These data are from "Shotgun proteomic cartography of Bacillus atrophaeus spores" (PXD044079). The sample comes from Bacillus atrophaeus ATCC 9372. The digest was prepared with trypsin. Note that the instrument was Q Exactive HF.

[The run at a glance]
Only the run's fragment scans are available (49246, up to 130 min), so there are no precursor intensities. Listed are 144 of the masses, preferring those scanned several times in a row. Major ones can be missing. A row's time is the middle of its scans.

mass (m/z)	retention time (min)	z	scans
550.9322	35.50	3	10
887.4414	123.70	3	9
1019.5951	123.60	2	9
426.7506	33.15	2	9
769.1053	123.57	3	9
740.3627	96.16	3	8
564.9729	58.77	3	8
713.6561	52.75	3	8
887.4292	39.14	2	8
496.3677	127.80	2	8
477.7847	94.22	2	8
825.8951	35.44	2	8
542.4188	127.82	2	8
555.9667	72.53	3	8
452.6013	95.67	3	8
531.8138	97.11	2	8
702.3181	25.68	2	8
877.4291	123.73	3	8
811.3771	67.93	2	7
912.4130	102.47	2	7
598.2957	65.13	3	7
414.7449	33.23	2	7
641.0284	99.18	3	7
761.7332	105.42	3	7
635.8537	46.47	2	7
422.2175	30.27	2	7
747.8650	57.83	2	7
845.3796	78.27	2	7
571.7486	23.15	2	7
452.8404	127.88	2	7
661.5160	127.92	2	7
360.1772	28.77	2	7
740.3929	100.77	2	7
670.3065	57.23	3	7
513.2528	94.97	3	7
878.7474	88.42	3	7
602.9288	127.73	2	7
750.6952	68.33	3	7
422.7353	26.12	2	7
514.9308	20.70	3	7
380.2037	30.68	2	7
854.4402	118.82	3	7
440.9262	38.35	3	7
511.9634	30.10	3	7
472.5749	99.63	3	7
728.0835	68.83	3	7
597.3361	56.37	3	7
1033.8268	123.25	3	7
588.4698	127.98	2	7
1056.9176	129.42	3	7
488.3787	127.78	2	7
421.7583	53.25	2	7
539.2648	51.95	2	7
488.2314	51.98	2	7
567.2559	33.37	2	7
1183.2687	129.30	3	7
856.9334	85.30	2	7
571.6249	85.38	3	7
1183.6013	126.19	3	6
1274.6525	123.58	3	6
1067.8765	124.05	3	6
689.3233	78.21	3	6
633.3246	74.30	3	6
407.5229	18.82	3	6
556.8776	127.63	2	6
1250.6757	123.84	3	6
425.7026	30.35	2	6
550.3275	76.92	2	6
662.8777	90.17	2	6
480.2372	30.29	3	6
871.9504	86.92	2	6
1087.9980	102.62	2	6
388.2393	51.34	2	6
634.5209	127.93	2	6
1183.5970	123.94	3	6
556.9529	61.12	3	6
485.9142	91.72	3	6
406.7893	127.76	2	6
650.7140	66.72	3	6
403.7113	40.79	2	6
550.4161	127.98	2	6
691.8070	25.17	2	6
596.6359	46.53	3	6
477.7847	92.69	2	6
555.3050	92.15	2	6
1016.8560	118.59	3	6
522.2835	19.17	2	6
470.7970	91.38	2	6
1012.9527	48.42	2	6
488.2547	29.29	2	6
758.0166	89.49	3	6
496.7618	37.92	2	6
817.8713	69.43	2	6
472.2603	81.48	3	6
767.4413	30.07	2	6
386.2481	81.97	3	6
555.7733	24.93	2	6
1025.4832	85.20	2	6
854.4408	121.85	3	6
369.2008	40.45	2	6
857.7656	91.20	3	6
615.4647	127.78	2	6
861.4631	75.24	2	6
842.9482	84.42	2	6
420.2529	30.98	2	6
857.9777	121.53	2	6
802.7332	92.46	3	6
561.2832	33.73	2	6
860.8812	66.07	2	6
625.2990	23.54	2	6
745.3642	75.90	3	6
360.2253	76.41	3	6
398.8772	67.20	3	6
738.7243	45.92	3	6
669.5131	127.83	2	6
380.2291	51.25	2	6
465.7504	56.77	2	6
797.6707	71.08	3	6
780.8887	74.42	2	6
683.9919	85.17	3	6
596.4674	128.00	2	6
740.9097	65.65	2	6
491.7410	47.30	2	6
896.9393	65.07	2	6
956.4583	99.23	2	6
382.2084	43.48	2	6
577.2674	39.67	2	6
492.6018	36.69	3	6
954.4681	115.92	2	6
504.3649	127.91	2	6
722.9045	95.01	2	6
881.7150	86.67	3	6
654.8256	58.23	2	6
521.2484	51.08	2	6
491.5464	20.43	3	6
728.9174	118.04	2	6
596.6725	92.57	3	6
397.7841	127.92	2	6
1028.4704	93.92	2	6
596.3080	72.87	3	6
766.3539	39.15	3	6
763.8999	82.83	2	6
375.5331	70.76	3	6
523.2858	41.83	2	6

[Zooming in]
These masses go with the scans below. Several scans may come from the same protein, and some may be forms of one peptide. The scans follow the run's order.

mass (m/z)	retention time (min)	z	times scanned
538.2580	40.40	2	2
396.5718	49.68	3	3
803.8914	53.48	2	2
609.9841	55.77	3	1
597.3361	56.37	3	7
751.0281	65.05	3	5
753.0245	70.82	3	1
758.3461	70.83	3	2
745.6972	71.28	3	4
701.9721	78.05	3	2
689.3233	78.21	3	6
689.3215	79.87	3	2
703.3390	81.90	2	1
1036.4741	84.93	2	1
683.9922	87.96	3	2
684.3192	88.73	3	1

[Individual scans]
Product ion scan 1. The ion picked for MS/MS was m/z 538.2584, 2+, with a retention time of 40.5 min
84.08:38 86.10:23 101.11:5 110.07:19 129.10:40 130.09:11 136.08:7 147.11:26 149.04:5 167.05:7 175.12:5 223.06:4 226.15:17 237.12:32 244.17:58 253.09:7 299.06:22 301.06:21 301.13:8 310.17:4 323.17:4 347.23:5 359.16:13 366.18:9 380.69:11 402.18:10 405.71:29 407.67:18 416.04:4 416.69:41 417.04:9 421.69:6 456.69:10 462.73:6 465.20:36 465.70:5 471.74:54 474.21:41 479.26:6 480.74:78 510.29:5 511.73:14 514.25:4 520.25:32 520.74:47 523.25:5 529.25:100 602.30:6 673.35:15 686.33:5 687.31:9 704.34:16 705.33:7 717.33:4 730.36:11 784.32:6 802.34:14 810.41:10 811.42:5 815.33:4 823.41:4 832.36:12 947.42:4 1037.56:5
Proposed peptide: not identified

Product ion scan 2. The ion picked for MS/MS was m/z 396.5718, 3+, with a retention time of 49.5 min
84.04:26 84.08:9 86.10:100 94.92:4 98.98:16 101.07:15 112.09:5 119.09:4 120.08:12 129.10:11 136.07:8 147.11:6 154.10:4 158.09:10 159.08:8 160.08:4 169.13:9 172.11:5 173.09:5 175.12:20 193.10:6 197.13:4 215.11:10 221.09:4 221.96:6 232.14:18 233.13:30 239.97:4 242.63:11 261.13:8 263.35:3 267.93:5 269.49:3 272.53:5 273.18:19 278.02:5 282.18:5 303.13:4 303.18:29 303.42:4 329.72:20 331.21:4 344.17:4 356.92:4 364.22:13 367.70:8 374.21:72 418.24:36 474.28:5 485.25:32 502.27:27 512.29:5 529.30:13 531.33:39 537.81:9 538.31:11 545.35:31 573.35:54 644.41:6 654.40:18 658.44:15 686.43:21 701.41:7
Proposed peptide: IFRGVIQAAGR
Confidence: 0.99
From: Spore coat protein GerQ (BATR1942_16855, A0ABM5M289)
Marked peaks:
84.04 26 imm(Q-NH3)
84.08 9 ?
86.10 100 imm(L/I)
94.92 4 ?
98.98 16 ?
101.07 15 imm(Q)
112.09 5 imm(R-NH3)
119.09 4 ?
120.08 12 imm(F)
129.10 11 ?
136.07 8 ?
147.11 6 ?
154.10 4 ?
158.09 10 y1-NH3
159.08 8 ?
160.08 4 ?
169.13 9 ?
172.11 5 ?
173.09 5 ?
175.12 20 y1
193.10 6 ?
197.13 4 ?
215.11 10 y2-NH3
221.09 4 ?
221.96 6 ?
232.14 18 y2
233.13 30 ?
239.97 4 ?
242.63 11 ?
261.13 8 ?
263.35 3 ?
267.93 5 ?
269.49 3 ?
272.53 5 ?
273.18 19 ?
278.02 5 ?
282.18 5 ?
303.13 4 ?
303.18 29 y3
303.42 4 ?
329.72 20 ?
331.21 4 ?
344.17 4 ?
356.92 4 ?
364.22 13 ?
367.70 8 ?
374.21 72 y4
418.24 36 ?
474.28 5 b4
485.25 32 y5-NH3
502.27 27 y5
512.29 5 ?
529.30 13 y10-NH3++
531.33 39 ?
537.81 9 y10++
538.31 11 y10++ 13C
545.35 31 a5
573.35 54 b5
644.41 6 ?
654.40 18 ?
658.44 15 a6
686.43 21 b6
701.41 7 ?
Likely co-fragmented peptide: M(ox)LISVGR [z=2] - b2 261.13, y3 331.21, y4 418.24, y5 531.33, y6 644.41

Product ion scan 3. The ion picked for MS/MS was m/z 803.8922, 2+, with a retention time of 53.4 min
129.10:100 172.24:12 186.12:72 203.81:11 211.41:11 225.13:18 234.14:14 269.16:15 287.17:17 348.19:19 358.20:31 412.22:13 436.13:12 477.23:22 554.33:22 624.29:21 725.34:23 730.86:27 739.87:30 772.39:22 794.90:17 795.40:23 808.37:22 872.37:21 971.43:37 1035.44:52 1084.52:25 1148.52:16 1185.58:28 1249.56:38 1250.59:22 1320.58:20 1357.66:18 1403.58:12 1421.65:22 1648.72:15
Proposed peptide: GKTATIYM(ox)TFENSK
Confidence: 0.99
From: Spore coat protein GerQ (BATR1942_16855, A0ABM5M289)
Marked peaks:
129.10 100 y1-H2O
172.24 12 ?
186.12 72 b2
203.81 11 ?
211.41 11 ?
225.13 18 ?
234.14 14 y2
269.16 15 b3-H2O
287.17 17 b3
348.19 19 y3
358.20 31 b4
412.22 13 ?
436.13 12 ?
477.23 22 y4
554.33 22 b6-H2O
624.29 21 y5
725.34 23 y6
730.86 27 ?
739.87 30 ?
772.39 22 ?
794.90 17 ?
795.40 23 ?
808.37 22 y7-CH4SO
872.37 21 y7
971.43 37 y8-CH4SO
1035.44 52 y8
1084.52 25 y9-CH4SO
1148.52 16 y9
1185.58 28 y10-CH4SO
1249.56 38 y10
1250.59 22 ?
1320.58 20 ?
1357.66 18 ?
1403.58 12 ?
1421.65 22 y12
1648.72 15 ?

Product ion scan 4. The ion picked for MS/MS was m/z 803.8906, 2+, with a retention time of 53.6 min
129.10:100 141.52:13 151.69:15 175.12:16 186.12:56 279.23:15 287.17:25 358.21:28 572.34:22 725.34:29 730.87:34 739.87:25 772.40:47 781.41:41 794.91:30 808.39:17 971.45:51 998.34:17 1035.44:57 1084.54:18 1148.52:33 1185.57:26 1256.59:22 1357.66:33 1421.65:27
Same precursor as scan 3 and at about the same time. Recurring here: scan 3's b2, b3, b4, y6, y8, y9 and y12.
Proposed peptide: GKTATIYM(ox)TFENSK
Confidence: 0.90
From: Spore coat protein GerQ (BATR1942_16855, A0ABM5M289)
Marked peaks:
129.10 100 y1-H2O
141.52 13 ?
151.69 15 ?
175.12 16 ?
186.12 56 b2
279.23 15 ?
287.17 25 b3
358.21 28 b4
572.34 22 b6
725.34 29 y6
730.87 34 ?
739.87 25 ?
772.40 47 ?
781.41 41 ?
794.91 30 ?
808.39 17 ?
971.45 51 y8-CH4SO
998.34 17 ?
1035.44 57 y8
1084.54 18 ?
1148.52 33 y9
1185.57 26 y10-CH4SO
1256.59 22 ?
1357.66 33 y12-CH4SO
1421.65 27 y12

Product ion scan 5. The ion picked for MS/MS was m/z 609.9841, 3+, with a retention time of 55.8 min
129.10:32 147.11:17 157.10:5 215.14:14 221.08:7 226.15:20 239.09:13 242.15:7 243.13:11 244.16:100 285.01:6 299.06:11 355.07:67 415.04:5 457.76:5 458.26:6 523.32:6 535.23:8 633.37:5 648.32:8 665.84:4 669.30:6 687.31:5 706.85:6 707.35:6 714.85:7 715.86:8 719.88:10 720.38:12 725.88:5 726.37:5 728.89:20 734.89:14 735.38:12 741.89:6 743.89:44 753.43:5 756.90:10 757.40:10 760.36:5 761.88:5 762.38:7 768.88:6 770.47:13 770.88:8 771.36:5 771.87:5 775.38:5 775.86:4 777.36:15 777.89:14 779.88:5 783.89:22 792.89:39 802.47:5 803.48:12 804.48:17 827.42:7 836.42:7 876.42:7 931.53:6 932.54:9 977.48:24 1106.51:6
Proposed peptide: GVIQAAGRDHIIISDPK with a calcium ion in place of two protons (+37.947 Da) (unlocalised)
Confidence: 0.40
Also possible: something unlisted (0.60)
From: Spore coat protein GerQ (BATR1942_16855, A0ABM5M289), if the peptide is right
Marked peaks:
129.10 32 a2
147.11 17 y1
157.10 5 b2
215.14 14 ?
221.08 7 ?
226.15 20 y2-H2O
239.09 13 ?
242.15 7 ?
243.13 11 ?
244.16 100 y2
285.01 6 ?
299.06 11 ?
355.07 67 ?
415.04 5 ?
457.76 5 ?
458.26 6 ?
523.32 6 ?
535.23 8 ?
633.37 5 ?
648.32 8 ?
665.84 4 ?
669.30 6 ?
687.31 5 ?
706.85 6 y13-H2O++
707.35 6 y13-NH3++
714.85 7 ?
715.86 8 y13++
719.88 10 ?
720.38 12 ?
725.88 5 ?
726.37 5 b14-H2O++
728.89 20 ?
734.89 14 ?
735.38 12 b14++
741.89 6 ?
743.89 44 ?
753.43 5 b8
756.90 10 ?
757.40 10 ?
760.36 5 ?
761.88 5 ?
762.38 7 ?
768.88 6 ?
770.47 13 ?
770.88 8 y14-H2O++
771.36 5 y14-NH3++
771.87 5 ?
775.38 5 ?
775.86 4 ?
777.36 15 ?
777.89 14 ?
779.88 5 y14++
783.89 22 b15-H2O++
792.89 39 b15++
802.47 5 ?
803.48 12 ?
804.48 17 ?
827.42 7 y15-H2O++
836.42 7 y15++
876.42 7 ?
931.53 6 ?
932.54 9 ?
977.48 24 ?
1106.51 6 ?

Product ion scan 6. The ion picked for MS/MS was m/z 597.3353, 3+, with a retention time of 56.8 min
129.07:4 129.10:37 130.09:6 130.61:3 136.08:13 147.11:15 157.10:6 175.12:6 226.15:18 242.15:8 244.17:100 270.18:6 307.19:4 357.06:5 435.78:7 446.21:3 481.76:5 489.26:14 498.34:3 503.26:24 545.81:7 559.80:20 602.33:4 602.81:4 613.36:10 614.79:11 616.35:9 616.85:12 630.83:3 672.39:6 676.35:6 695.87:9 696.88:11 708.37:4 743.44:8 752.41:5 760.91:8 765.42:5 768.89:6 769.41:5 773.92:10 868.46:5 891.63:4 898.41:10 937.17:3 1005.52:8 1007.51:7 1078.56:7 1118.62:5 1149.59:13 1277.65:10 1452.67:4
Proposed peptide: GVIQAAGRDHIIISDPK
Confidence: 0.99
From: Spore coat protein GerQ (BATR1942_16855, A0ABM5M289)
Marked peaks:
129.07 4 int. AG
129.10 37 a2
130.09 6 y1-NH3
130.61 3 ?
136.08 13 ?
147.11 15 y1
157.10 6 b2
175.12 6 ?
226.15 18 y2-H2O
242.15 8 int. IQ
244.17 100 y2
270.18 6 b3
307.19 4 ?
357.06 5 ?
435.78 7 ?
446.21 3 ?
481.76 5 ?
489.26 14 ?
498.34 3 ?
503.26 24 b10++
545.81 7 ?
559.80 20 b11++
602.33 4 ?
602.81 4 ?
613.36 10 ?
614.79 11 ?
616.35 9 b12++
616.85 12 y11-H2O++
630.83 3 ?
672.39 6 y6
676.35 6 ?
695.87 9 ?
696.88 11 y13++
708.37 4 ?
743.44 8 ?
752.41 5 y14-NH3++
760.91 8 y14++
765.42 5 ?
768.89 6 ?
769.41 5 ?
773.92 10 b15++
868.46 5 b9
891.63 4 ?
898.41 10 ?
937.17 3 ?
1005.52 8 b10
1007.51 7 ?
1078.56 7 ?
1118.62 5 b11
1149.59 13 ?
1277.65 10 ?
1452.67 4 ?

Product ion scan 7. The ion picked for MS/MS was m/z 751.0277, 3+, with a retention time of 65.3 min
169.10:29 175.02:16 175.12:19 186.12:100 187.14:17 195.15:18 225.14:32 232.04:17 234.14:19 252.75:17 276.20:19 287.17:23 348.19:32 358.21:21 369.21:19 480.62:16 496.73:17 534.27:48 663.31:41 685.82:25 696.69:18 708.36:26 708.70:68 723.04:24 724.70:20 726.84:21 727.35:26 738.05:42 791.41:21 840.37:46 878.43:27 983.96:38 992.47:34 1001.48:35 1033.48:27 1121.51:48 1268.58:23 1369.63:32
Relative to scan 3, the neutral mass is about 644.29 Da heavier. The peaks in common include scan 3's b2, b3, b4, y2 and y3. Moved by the same mass: scan 3's y4 to 1121.51 (y9 here), y5 to 1268.58 (y10 here), y6 to 1369.63 (y11 here).
Proposed peptide: GKTATIYM(ox)TFENSKEWNSK
Confidence: 0.99
From: Spore coat protein GerQ (BATR1942_16855, A0ABM5M289)
Marked peaks:
169.10 29 b2-NH3
175.02 16 ?
175.12 19 ?
186.12 100 b2
187.14 17 ?
195.15 18 ?
225.14 32 ?
232.04 17 ?
234.14 19 y2
252.75 17 ?
276.20 19 ?
287.17 23 b3
348.19 32 y3
358.21 21 b4
369.21 19 ?
480.62 16 ?
496.73 17 ?
534.27 48 y4
663.31 41 y5
685.82 25 ?
696.69 18 ?
708.36 26 ?
708.70 68 ?
723.04 24 ?
724.70 20 ?
726.84 21 ?
727.35 26 ?
738.05 42 ?
791.41 21 y6
840.37 46 y13++
878.43 27 y7
983.96 38 ?
992.47 34 y8
1001.48 35 y17-CH4SO++
1033.48 27 y17++
1121.51 48 y9
1268.58 23 y10
1369.63 32 y11

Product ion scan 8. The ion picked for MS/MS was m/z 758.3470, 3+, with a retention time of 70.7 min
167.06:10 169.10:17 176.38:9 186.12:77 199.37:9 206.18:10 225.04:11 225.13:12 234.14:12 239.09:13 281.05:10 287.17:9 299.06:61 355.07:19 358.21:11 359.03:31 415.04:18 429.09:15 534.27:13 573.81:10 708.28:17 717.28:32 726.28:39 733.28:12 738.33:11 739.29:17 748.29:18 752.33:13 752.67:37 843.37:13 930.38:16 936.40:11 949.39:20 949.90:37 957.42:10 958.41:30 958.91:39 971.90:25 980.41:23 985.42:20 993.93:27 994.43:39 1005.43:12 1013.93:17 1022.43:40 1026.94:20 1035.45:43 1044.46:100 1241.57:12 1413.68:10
Proposed peptide: GKTATIYMTFENSKEWNSK and a calcium ion in place of two protons (+37.947 Da), position not fixed by the fragments
Confidence: 0.40
Also possible: something unlisted (0.60)
From: Spore coat protein GerQ (BATR1942_16855, A0ABM5M289), if the peptide is right
Marked peaks:
167.06 10 ?
169.10 17 b2-NH3
176.38 9 ?
186.12 77 b2
199.37 9 ?
206.18 10 ?
225.04 11 ?
225.13 12 ?
234.14 12 y2
239.09 13 ?
281.05 10 ?
287.17 9 b3
299.06 61 ?
355.07 19 ?
358.21 11 b4
359.03 31 ?
415.04 18 ?
429.09 15 ?
534.27 13 y4
573.81 10 ?
708.28 17 ?
717.28 32 ?
726.28 39 ?
733.28 12 ?
738.33 11 ?
739.29 17 ?
748.29 18 ?
752.33 13 ?
752.67 37 precursor-NH3+++
843.37 13 ?
930.38 16 ?
936.40 11 ?
949.39 20 ?
949.90 37 y15-NH3++
957.42 10 ?
958.41 30 y15++
958.91 39 ?
971.90 25 ?
980.41 23 ?
985.42 20 y16-NH3++
993.93 27 y16++
994.43 39 y16++ 13C
1005.43 12 ?
1013.93 17 ?
1022.43 40 ?
1026.94 20 ?
1035.45 43 y17-H2O++
1044.46 100 y17++
1241.57 12 ?
1413.68 10 ?

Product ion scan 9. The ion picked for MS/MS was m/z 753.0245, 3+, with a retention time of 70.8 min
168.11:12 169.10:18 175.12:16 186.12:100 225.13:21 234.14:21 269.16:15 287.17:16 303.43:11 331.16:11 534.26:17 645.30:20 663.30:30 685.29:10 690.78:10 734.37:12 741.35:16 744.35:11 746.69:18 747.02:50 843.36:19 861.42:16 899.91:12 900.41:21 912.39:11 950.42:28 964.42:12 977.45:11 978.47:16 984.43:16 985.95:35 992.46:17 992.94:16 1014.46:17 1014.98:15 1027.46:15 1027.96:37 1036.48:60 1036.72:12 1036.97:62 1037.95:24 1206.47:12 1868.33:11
Relative to scan 7, this peptide measures about 5.99 Da heavier. Recurring here: scan 7's b2, b3, y2 and y4. Moved by the same mass, divided by the ion's charge: scan 7's y13++ to 843.36, y17++ to 1036.48.
Proposed peptide: GKTATIYMTFENSKEWNSK, carrying a sodium ion in place of a proton (+21.982 Da) at an undetermined site
Confidence: 0.90
From: Spore coat protein GerQ (BATR1942_16855, A0ABM5M289)
Marked peaks:
168.11 12 b2-H2O
169.10 18 b2-NH3
175.12 16 ?
186.12 100 b2
225.13 21 ?
234.14 21 y2
269.16 15 b3-H2O
287.17 16 b3
303.43 11 ?
331.16 11 y3-NH3
534.26 17 y4
645.30 20 ?
663.30 30 ?
685.29 10 y5
690.78 10 ?
734.37 12 ?
741.35 16 ?
744.35 11 ?
746.69 18 ?
747.02 50 precursor-H2O+++
843.36 19 y13++
861.42 16 ?
899.91 12 y14++
900.41 21 y7
912.39 11 ?
950.42 28 y15++
964.42 12 ?
977.45 11 y16-NH3++
978.47 16 ?
984.43 16 ?
985.95 35 y16++
992.46 17 ?
992.94 16 ?
1014.46 17 y8
1014.98 15 ?
1027.46 15 y17-H2O++
1027.96 37 y17-NH3++
1036.48 60 y17++
1036.72 12 ?
1036.97 62 ?
1037.95 24 ?
1206.47 12 ?
1868.33 11 ?

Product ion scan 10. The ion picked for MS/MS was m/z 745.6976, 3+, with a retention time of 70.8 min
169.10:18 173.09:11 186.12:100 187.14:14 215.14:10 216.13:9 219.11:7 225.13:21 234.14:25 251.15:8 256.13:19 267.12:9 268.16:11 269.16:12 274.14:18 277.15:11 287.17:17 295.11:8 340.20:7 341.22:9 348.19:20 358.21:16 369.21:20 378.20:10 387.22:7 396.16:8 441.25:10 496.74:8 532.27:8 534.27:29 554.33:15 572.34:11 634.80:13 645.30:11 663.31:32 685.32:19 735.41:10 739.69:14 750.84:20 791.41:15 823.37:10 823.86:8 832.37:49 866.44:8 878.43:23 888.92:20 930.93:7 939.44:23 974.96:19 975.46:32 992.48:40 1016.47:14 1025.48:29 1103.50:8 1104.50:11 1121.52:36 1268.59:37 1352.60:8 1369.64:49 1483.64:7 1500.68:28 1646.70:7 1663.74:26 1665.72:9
Relative to scan 7, the neutral mass is about 15.99 Da lighter. The peaks in common include that scan's y4, y5, y6, y7, y8, y9, y10 and y11. Shifted by that mass, divided by the ion's charge: scan 7's y13++ to 832.37, y17++ to 1025.48.
Proposed peptide: GKTATIYMTFENSKEWNSK
Confidence: 0.99
From: Spore coat protein GerQ (BATR1942_16855, A0ABM5M289)
Marked peaks:
169.10 18 b2-NH3
173.09 11 int. TA
186.12 100 b2
187.14 14 int. TI-CO
215.14 10 int. TI
216.13 9 y2-H2O
219.11 7 ?
225.13 21 ?
234.14 25 y2
251.15 8 ?
256.13 19 int. TAT-H2O
267.12 9 int. YM-CO
268.16 11 ?
269.16 12 b3-H2O
274.14 18 int. TAT
277.15 11 int. IY
287.17 17 b3
295.11 8 int. YM
340.20 7 b4-H2O
341.22 9 ?
348.19 20 y3
358.21 16 b4
369.21 20 ?
378.20 10 int. TIY
387.22 7 int. TATI
396.16 8 int. YMT
441.25 10 b5-H2O
496.74 8 y8++
532.27 8 ?
534.27 29 y4
554.33 15 b6-H2O
572.34 11 b6
634.80 13 y10++
645.30 11 y5-H2O
663.31 32 y5
685.32 19 y11++
735.41 10 b7
739.69 14 precursor-H2O+++
750.84 20 y12++
791.41 15 y6
823.37 10 y13-H2O++
823.86 8 y13-NH3++
832.37 49 y13++
866.44 8 b8
878.43 23 y7
888.92 20 y14++
930.93 7 y15-NH3++
939.44 23 y15++
974.96 19 y16++
975.46 32 y8-NH3
992.48 40 y8
1016.47 14 y17-H2O++
1025.48 29 y17++
1103.50 8 ?
1104.50 11 y9-NH3
1121.52 36 y9
1268.59 37 y10
1352.60 8 y11-NH3
1369.64 49 y11
1483.64 7 y12-NH3
1500.68 28 y12
1646.70 7 y13-NH3
1663.74 26 y13
1665.72 9 ?

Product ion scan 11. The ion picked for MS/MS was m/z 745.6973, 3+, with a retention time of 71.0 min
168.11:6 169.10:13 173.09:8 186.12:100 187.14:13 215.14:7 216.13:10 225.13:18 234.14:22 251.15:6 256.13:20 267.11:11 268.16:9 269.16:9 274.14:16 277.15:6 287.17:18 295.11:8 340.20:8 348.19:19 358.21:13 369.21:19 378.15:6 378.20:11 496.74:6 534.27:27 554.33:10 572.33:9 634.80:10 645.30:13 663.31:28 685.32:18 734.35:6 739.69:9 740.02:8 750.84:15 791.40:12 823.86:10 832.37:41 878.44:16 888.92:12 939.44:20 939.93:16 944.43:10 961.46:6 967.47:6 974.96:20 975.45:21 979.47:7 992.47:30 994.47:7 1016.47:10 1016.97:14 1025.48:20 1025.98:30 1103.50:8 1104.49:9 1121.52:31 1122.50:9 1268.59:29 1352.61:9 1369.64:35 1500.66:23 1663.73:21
The same precursor as scan 10 and at about the same time. The peaks in common include that scan's y12, y12++, y13, y13++, y14++, y15++, y16++ and y17++.
Proposed peptide: GKTATIYMTFENSKEWNSK
Confidence: 0.99
From: Spore coat protein GerQ (BATR1942_16855, A0ABM5M289)
Marked peaks:
168.11 6 b2-H2O
169.10 13 b2-NH3
173.09 8 int. TA
186.12 100 b2
187.14 13 int. TI-CO
215.14 7 int. TI
216.13 10 y2-H2O
225.13 18 ?
234.14 22 y2
251.15 6 ?
256.13 20 int. TAT-H2O
267.11 11 int. YM-CO
268.16 9 ?
269.16 9 b3-H2O
274.14 16 int. TAT
277.15 6 int. IY
287.17 18 b3
295.11 8 int. YM
340.20 8 b4-H2O
348.19 19 y3
358.21 13 b4
369.21 19 ?
378.15 6 ?
378.20 11 int. TIY
496.74 6 y8++
534.27 27 y4
554.33 10 b6-H2O
572.33 9 b6
634.80 10 y10++
645.30 13 y5-H2O
663.31 28 y5
685.32 18 y11++
734.35 6 ?
739.69 9 precursor-H2O+++
740.02 8 precursor-NH3+++
750.84 15 y12++
791.40 12 y6
823.86 10 y13-NH3++
832.37 41 y13++
878.44 16 y7
888.92 12 y14++
939.44 20 y15++
939.93 16 ?
944.43 10 ?
961.46 6 ?
967.47 6 ?
974.96 20 y16++
975.45 21 y8-NH3
979.47 7 ?
992.47 30 y8
994.47 7 ?
1016.47 10 y17-H2O++
1016.97 14 y17-NH3++
1025.48 20 y17++
1025.98 30 y17++ 13C
1103.50 8 y9-H2O
1104.49 9 y9-NH3
1121.52 31 y9
1122.50 9 ?
1268.59 29 y10
1352.61 9 y11-NH3
1369.64 35 y11
1500.66 23 y12
1663.73 21 y13

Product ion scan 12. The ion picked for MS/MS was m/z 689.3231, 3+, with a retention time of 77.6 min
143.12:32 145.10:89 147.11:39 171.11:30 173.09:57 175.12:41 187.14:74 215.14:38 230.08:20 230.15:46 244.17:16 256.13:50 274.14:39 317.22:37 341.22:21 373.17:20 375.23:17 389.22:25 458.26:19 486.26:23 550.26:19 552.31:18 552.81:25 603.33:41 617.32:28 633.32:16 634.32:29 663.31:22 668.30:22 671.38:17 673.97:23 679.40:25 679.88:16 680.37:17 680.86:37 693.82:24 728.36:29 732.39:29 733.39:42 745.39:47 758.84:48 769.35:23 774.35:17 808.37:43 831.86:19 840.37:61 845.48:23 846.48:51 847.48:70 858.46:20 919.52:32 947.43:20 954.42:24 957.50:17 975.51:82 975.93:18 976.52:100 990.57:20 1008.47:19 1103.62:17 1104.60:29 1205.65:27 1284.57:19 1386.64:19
Relative to scan 7, this peptide measures about 185.11 Da lighter. The peaks in common include scan 7's y5 and y13++. Shifted by that mass: that scan's b4 to 173.09 (b2 here).
Proposed peptide: TATIYM(ox)TFENSKEWNSK
Confidence: 0.80
Also possible: TATIYMTFENSKEW(ox)NSK (0.05)
Positional isomers that this scan does not fully resolve.
From: Spore coat protein GerQ (BATR1942_16855, A0ABM5M289)
Marked peaks for the first candidate:
143.12 32 ?
145.10 89 a2
147.11 39 y1
171.11 30 ?
173.09 57 b2
175.12 41 ?
187.14 74 ?
215.14 38 ?
230.08 20 ?
230.15 46 ?
244.17 16 ?
256.13 50 b3-H2O
274.14 39 b3
317.22 37 ?
341.22 21 ?
373.17 20 ?
375.23 17 ?
389.22 25 ?
458.26 19 ?
486.26 23 ?
550.26 19 ?
552.31 18 ?
552.81 25 ?
603.33 41 ?
617.32 28 ?
633.32 16 b6-CH4SO
634.32 29 ?
663.31 22 y5
668.30 22 ?
671.38 17 ?
673.97 23 ?
679.40 25 ?
679.88 16 ?
680.37 17 ?
680.86 37 ?
693.82 24 ?
728.36 29 ?
732.39 29 ?
733.39 42 ?
745.39 47 ?
758.84 48 y12++
769.35 23 ?
774.35 17 ?
808.37 43 y13-CH4SO++
831.86 19 y13-NH3++
840.37 61 y13++
845.48 23 ?
846.48 51 ?
847.48 70 ?
858.46 20 ?
919.52 32 ?
947.43 20 y15++
954.42 24 ?
957.50 17 ?
975.51 82 ?
975.93 18 ?
976.52 100 ?
990.57 20 ?
1008.47 19 ?
1103.62 17 ?
1104.60 29 ?
1205.65 27 ?
1284.57 19 ?
1386.64 19 ?

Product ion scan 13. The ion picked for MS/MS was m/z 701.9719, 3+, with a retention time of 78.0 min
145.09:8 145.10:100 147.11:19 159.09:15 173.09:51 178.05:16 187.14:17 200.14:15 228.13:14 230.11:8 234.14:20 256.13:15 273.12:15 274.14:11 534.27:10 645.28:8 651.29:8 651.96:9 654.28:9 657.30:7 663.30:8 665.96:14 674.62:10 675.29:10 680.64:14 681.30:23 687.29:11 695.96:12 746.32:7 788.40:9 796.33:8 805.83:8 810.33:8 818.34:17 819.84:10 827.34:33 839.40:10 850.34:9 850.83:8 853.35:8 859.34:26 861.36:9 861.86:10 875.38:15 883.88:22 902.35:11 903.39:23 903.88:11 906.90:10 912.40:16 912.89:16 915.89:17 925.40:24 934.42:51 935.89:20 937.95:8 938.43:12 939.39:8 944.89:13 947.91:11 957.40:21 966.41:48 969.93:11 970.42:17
Proposed peptide: TATIYM(ox)TFENSKEWNSK with a calcium ion in place of two protons (+37.947 Da) (unlocalised)
Confidence: 0.40
Also possible: something unlisted (0.60)
From: Spore coat protein GerQ (BATR1942_16855, A0ABM5M289), if the peptide is right
Marked peaks:
145.09 8 ?
145.10 100 a2
147.11 19 y1
159.09 15 imm(W)
173.09 51 b2
178.05 16 ?
187.14 17 ?
200.14 15 ?
228.13 14 ?
230.11 8 ?
234.14 20 y2
256.13 15 b3-H2O
273.12 15 ?
274.14 11 b3
534.27 10 y4
645.28 8 ?
651.29 8 ?
651.96 9 ?
654.28 9 ?
657.30 7 ?
663.30 8 ?
665.96 14 ?
674.62 10 ?
675.29 10 ?
680.64 14 precursor-CH4SO+++
681.30 23 ?
687.29 11 ?
695.96 12 precursor-H2O+++
746.32 7 ?
788.40 9 ?
796.33 8 ?
805.83 8 ?
810.33 8 ?
818.34 17 ?
819.84 10 ?
827.34 33 y13-CH4SO++
839.40 10 ?
850.34 9 y13-H2O++
850.83 8 y13-NH3++
853.35 8 ?
859.34 26 y13++
861.36 9 ?
861.86 10 ?
875.38 15 ?
883.88 22 y14-CH4SO++
902.35 11 ?
903.39 23 ?
903.88 11 ?
906.90 10 ?
912.40 16 ?
912.89 16 ?
915.89 17 y14++
925.40 24 ?
934.42 51 y15-CH4SO++
935.89 20 b15++
937.95 8 ?
938.43 12 ?
939.39 8 ?
944.89 13 ?
947.91 11 ?
957.40 21 y15-H2O++
966.41 48 y15++
969.93 11 ?
970.42 17 ?

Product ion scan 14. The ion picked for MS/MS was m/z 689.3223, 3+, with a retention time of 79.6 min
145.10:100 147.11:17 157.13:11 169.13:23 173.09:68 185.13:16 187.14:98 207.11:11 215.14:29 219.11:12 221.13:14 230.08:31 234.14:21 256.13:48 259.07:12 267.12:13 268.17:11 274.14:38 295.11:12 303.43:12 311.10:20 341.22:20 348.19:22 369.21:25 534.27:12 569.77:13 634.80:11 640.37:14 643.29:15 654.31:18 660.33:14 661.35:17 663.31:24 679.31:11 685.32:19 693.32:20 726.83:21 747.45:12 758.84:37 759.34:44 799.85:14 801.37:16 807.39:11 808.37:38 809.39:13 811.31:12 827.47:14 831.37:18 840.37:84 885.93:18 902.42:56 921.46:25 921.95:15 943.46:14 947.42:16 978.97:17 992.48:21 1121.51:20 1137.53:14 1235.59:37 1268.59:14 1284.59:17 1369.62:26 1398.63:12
Against scan 7, the neutral mass is about 185.12 Da lighter. Shared peaks include that scan's y3, y4, y5, y8, y9, y10, y11 and y13++. Moved by the same mass: that scan's b4 to 173.09 (b2 here).
Proposed peptide: TATIYM(ox)TFENSKEWNSK
Confidence: 0.99
From: Spore coat protein GerQ (BATR1942_16855, A0ABM5M289)
Marked peaks:
145.10 100 a2
147.11 17 y1
157.13 11 ?
169.13 23 ?
173.09 68 b2
185.13 16 ?
187.14 98 int. TI-CO
207.11 11 ?
215.14 29 int. TI
219.11 12 ?
221.13 14 ?
230.08 31 ?
234.14 21 y2
256.13 48 b3-H2O
259.07 12 ?
267.12 13 ?
268.17 11 ?
274.14 38 b3
295.11 12 ?
303.43 12 ?
311.10 20 int. YM(ox)
341.22 20 ?
348.19 22 y3
369.21 25 b4-H2O
534.27 12 y4
569.77 13 ?
634.80 11 y10++
640.37 14 ?
643.29 15 ?
654.31 18 ?
660.33 14 ?
661.35 17 ?
663.31 24 y5
679.31 11 b6-H2O
685.32 19 y11++
693.32 20 b12-H2O++
726.83 21 ?
747.45 12 ?
758.84 37 y12++
759.34 44 y12++ 13C
799.85 14 ?
801.37 16 ?
807.39 11 ?
808.37 38 y13-CH4SO++
809.39 13 ?
811.31 12 ?
827.47 14 ?
831.37 18 y13-H2O++
840.37 84 y13++
885.93 18 ?
902.42 56 ?
921.46 25 ?
921.95 15 ?
943.46 14 ?
947.42 16 y15++
978.97 17 ?
992.48 21 y8
1121.51 20 y9
1137.53 14 ?
1235.59 37 ?
1268.59 14 y10
1284.59 17 ?
1369.62 26 y11
1398.63 12 ?

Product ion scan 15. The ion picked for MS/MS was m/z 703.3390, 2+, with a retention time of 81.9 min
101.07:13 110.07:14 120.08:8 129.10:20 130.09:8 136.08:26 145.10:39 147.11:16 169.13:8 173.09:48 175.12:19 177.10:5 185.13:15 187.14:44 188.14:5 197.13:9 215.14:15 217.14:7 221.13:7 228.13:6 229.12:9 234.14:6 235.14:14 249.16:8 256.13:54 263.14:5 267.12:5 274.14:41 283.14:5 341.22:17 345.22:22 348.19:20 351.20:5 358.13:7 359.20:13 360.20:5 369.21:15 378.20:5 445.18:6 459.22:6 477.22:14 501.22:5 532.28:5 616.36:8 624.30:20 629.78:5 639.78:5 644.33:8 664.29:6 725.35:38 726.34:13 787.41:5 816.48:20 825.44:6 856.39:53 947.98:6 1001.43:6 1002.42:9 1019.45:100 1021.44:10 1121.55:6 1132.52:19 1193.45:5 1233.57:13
Relative to scan 3, this peptide measures about 201.11 Da lighter. The peaks in common include that scan's y2, y3, y4, y5 and y6.
Proposed peptide: TATIYMTFENSK
Confidence: 0.99
From: Spore coat protein GerQ (BATR1942_16855, A0ABM5M289)
Marked peaks:
101.07 13 ?
110.07 14 ?
120.08 8 imm(F)
129.10 20 y1-H2O
130.09 8 y1-NH3
136.08 26 imm(Y)
145.10 39 a2
147.11 16 y1
169.13 8 ?
173.09 48 b2
175.12 19 ?
177.10 5 ?
185.13 15 ?
187.14 44 int. TI-CO
188.14 5 ?
197.13 9 int. TI-H2O
215.14 15 int. TI
217.14 7 ?
221.13 7 ?
228.13 6 ?
229.12 9 ?
234.14 6 y2
235.14 14 ?
249.16 8 ?
256.13 54 b3-H2O
263.14 5 ?
267.12 5 ?
274.14 41 b3
283.14 5 ?
341.22 17 ?
345.22 22 ?
348.19 20 y3
351.20 5 ?
358.13 7 ?
359.20 13 ?
360.20 5 ?
369.21 15 b4-H2O
378.20 5 int. TIY
445.18 6 ?
459.22 6 y4-H2O
477.22 14 y4
501.22 5 y8-H2O++
532.28 5 b5-H2O
616.36 8 ?
624.30 20 y5
629.78 5 ?
639.78 5 ?
644.33 8 ?
664.29 6 ?
725.35 38 y6
726.34 13 ?
787.41 5 ?
816.48 20 ?
825.44 6 ?
856.39 53 y7
947.98 6 ?
1001.43 6 y8-H2O
1002.42 9 y8-NH3
1019.45 100 y8
1021.44 10 ?
1121.55 6 ?
1132.52 19 y9
1193.45 5 ?
1233.57 13 y10

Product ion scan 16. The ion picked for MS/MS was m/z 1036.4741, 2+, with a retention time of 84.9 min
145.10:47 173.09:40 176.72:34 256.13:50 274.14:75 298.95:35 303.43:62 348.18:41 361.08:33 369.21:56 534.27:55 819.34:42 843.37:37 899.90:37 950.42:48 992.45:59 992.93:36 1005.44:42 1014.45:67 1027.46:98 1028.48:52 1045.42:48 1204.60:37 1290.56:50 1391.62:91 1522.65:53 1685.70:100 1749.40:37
Relative to scan 9, this peptide measures about 185.12 Da lighter. The peaks in common include that scan's y4, y8, y13++, y14++ and y15++.
Proposed peptide: TATIYMTFENSKEWNSK and a sodium ion in place of a proton (+21.982 Da), position not fixed by the fragments
Confidence: 0.90
From: Spore coat protein GerQ (BATR1942_16855, A0ABM5M289)
Marked peaks:
145.10 47 a2
173.09 40 b2
176.72 34 ?
256.13 50 b3-H2O
274.14 75 b3
298.95 35 ?
303.43 62 ?
348.18 41 y3
361.08 33 ?
369.21 56 b4-H2O
534.27 55 y4
819.34 42 ?
843.37 37 y13++
899.90 37 y14++
950.42 48 y15++
992.45 59 ?
992.93 36 ?
1005.44 42 ?
1014.45 67 y8
1027.46 98 precursor-H2O++
1028.48 52 ?
1045.42 48 ?
1204.60 37 ?
1290.56 50 y10
1391.62 91 y11
1522.65 53 y12
1685.70 100 y13
1749.40 37 ?

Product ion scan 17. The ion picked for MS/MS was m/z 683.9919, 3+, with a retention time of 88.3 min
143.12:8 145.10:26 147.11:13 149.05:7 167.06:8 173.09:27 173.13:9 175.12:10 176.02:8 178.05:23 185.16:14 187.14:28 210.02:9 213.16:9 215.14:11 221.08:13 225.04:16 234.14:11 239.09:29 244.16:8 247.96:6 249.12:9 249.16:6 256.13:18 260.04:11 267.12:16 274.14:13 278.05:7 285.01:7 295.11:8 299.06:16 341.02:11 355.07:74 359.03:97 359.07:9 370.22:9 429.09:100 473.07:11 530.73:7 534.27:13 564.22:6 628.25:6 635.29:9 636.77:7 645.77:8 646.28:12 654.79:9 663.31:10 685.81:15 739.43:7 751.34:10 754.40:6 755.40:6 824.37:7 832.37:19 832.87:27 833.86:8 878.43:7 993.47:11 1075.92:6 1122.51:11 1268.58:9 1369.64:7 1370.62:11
Relative to scan 14, the neutral mass is about 15.99 Da lighter. The peaks in common include scan 14's b2, b3, y1, y2, y4, y5, y10 and y11. Moved by the same mass, divided by the ion's charge: scan 14's y13++ to 832.37.
Proposed peptide: TATIYMTFENSKEWNSK
Confidence: 0.99
From: Spore coat protein GerQ (BATR1942_16855, A0ABM5M289)
Marked peaks:
143.12 8 ?
145.10 26 a2
147.11 13 y1
149.05 7 ?
167.06 8 ?
173.09 27 b2
173.13 9 ?
175.12 10 ?
176.02 8 ?
178.05 23 ?
185.16 14 ?
187.14 28 ?
210.02 9 ?
213.16 9 ?
215.14 11 ?
221.08 13 ?
225.04 16 ?
234.14 11 y2
239.09 29 ?
244.16 8 ?
247.96 6 ?
249.12 9 ?
249.16 6 ?
256.13 18 b3-H2O
260.04 11 ?
267.12 16 ?
274.14 13 b3
278.05 7 ?
285.01 7 ?
295.11 8 ?
299.06 16 ?
341.02 11 ?
355.07 74 ?
359.03 97 ?
359.07 9 ?
370.22 9 ?
429.09 100 ?
473.07 11 ?
530.73 7 ?
534.27 13 y4
564.22 6 ?
628.25 6 ?
635.29 9 ?
636.77 7 ?
645.77 8 ?
646.28 12 y5-NH3
654.79 9 ?
663.31 10 y5
685.81 15 b12-NH3++
739.43 7 ?
751.34 10 ?
754.40 6 ?
755.40 6 ?
824.37 7 ?
832.37 19 y13++
832.87 27 y13++ 13C
833.86 8 ?
878.43 7 y7
993.47 11 ?
1075.92 6 ?
1122.51 11 ?
1268.58 9 y10
1369.64 7 y11
1370.62 11 b12-NH3

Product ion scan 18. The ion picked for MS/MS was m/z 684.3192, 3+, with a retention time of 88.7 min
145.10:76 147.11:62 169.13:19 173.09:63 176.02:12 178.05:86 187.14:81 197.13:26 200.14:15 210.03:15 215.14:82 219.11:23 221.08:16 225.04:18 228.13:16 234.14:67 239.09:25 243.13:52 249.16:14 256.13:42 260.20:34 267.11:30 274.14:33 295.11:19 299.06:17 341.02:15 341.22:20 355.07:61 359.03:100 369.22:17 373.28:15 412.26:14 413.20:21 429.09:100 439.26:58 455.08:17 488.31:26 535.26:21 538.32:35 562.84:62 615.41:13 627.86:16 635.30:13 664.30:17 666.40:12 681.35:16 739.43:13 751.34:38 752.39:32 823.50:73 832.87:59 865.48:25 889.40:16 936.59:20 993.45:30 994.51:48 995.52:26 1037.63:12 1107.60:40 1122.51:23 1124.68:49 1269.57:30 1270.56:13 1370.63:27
Relative to scan 17, the neutral mass is about 0.98 Da heavier. The peaks in common include scan 17's b2, b3, y1 and y2. Moved by the same mass, divided by the ion's charge: that scan's y4 to 535.26, y5 to 664.30, y10 to 1269.57, y11 to 1370.63, y13++ to 832.87.
Proposed peptide: TATIYMTFENSKEWN(deam)SK
Confidence: 0.95
From: Spore coat protein GerQ (BATR1942_16855, A0ABM5M289)
Marked peaks:
145.10 76 a2
147.11 62 y1
169.13 19 ?
173.09 63 b2
176.02 12 ?
178.05 86 ?
187.14 81 ?
197.13 26 ?
200.14 15 ?
210.03 15 ?
215.14 82 ?
219.11 23 ?
221.08 16 ?
225.04 18 ?
228.13 16 ?
234.14 67 y2
239.09 25 ?
243.13 52 ?
249.16 14 ?
256.13 42 b3-H2O
260.20 34 ?
267.11 30 ?
274.14 33 b3
295.11 19 ?
299.06 17 ?
341.02 15 ?
341.22 20 ?
355.07 61 ?
359.03 100 ?
369.22 17 b4-H2O
373.28 15 ?
412.26 14 ?
413.20 21 ?
429.09 100 ?
439.26 58 ?
455.08 17 ?
488.31 26 ?
535.26 21 y4
538.32 35 ?
562.84 62 ?
615.41 13 ?
627.86 16 ?
635.30 13 y10++
664.30 17 y5
666.40 12 ?
681.35 16 ?
739.43 13 ?
751.34 38 y12++
752.39 32 ?
823.50 73 ?
832.87 59 y13++
865.48 25 ?
889.40 16 y14++
936.59 20 ?
993.45 30 y8
994.51 48 ?
995.52 26 ?
1037.63 12 ?
1107.60 40 ?
1122.51 23 y9
1124.68 49 ?
1269.57 30 y10
1270.56 13 ?
1370.63 27 y11

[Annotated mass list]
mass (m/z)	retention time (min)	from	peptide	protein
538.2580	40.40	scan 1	unassigned	-
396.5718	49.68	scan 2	IFRGVIQAAGR	Spore coat protein GerQ (A0ABM5M289)
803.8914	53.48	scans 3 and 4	GKTATIYM(ox)TFENSK	Spore coat protein GerQ (A0ABM5M289)
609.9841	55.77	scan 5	GVIQAAGRDHIIISDPK with a calcium ion in place of two protons (+37.947 Da); the site is not settled (only a guess)	Spore coat protein GerQ (A0ABM5M289), if the peptide is right
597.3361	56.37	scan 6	GVIQAAGRDHIIISDPK	Spore coat protein GerQ (A0ABM5M289)
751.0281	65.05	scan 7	GKTATIYM(ox)TFENSKEWNSK	Spore coat protein GerQ (A0ABM5M289)
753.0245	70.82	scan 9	GKTATIYMTFENSKEWNSK, carrying a sodium ion in place of a proton (+21.982 Da) at an undetermined site	Spore coat protein GerQ (A0ABM5M289)
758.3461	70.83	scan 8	GKTATIYMTFENSKEWNSK with a calcium ion in place of two protons (+37.947 Da); the site is not settled (only a guess)	Spore coat protein GerQ (A0ABM5M289), if the peptide is right
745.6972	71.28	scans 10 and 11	GKTATIYMTFENSKEWNSK	Spore coat protein GerQ (A0ABM5M289)
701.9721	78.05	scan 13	TATIYM(ox)TFENSKEWNSK and a calcium ion in place of two protons (+37.947 Da), position not fixed by the fragments (only a guess)	Spore coat protein GerQ (A0ABM5M289), if the peptide is right
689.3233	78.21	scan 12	TATIYM(ox)TFENSKEWNSK (site uncertain)	Spore coat protein GerQ (A0ABM5M289)
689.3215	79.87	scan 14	TATIYM(ox)TFENSKEWNSK	Spore coat protein GerQ (A0ABM5M289)
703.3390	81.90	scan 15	TATIYMTFENSK	Spore coat protein GerQ (A0ABM5M289)
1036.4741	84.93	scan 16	TATIYMTFENSKEWNSK plus a sodium ion in place of a proton (+21.982 Da), site not determined	Spore coat protein GerQ (A0ABM5M289)
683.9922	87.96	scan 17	TATIYMTFENSKEWNSK	Spore coat protein GerQ (A0ABM5M289)
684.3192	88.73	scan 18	TATIYMTFENSKEWN(deam)SK	Spore coat protein GerQ (A0ABM5M289)

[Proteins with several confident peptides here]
- Scans 2, 3, 4, 6, 7, 9, 10, 11, 12, 14, 15, 16, 17 and 18: 6 peptides of Spore coat protein GerQ (BATR1942_16855, A0ABM5M289). These scans cover residues 110-148 of its 183 residues. Scans 5, 8 and 13 may belong here too.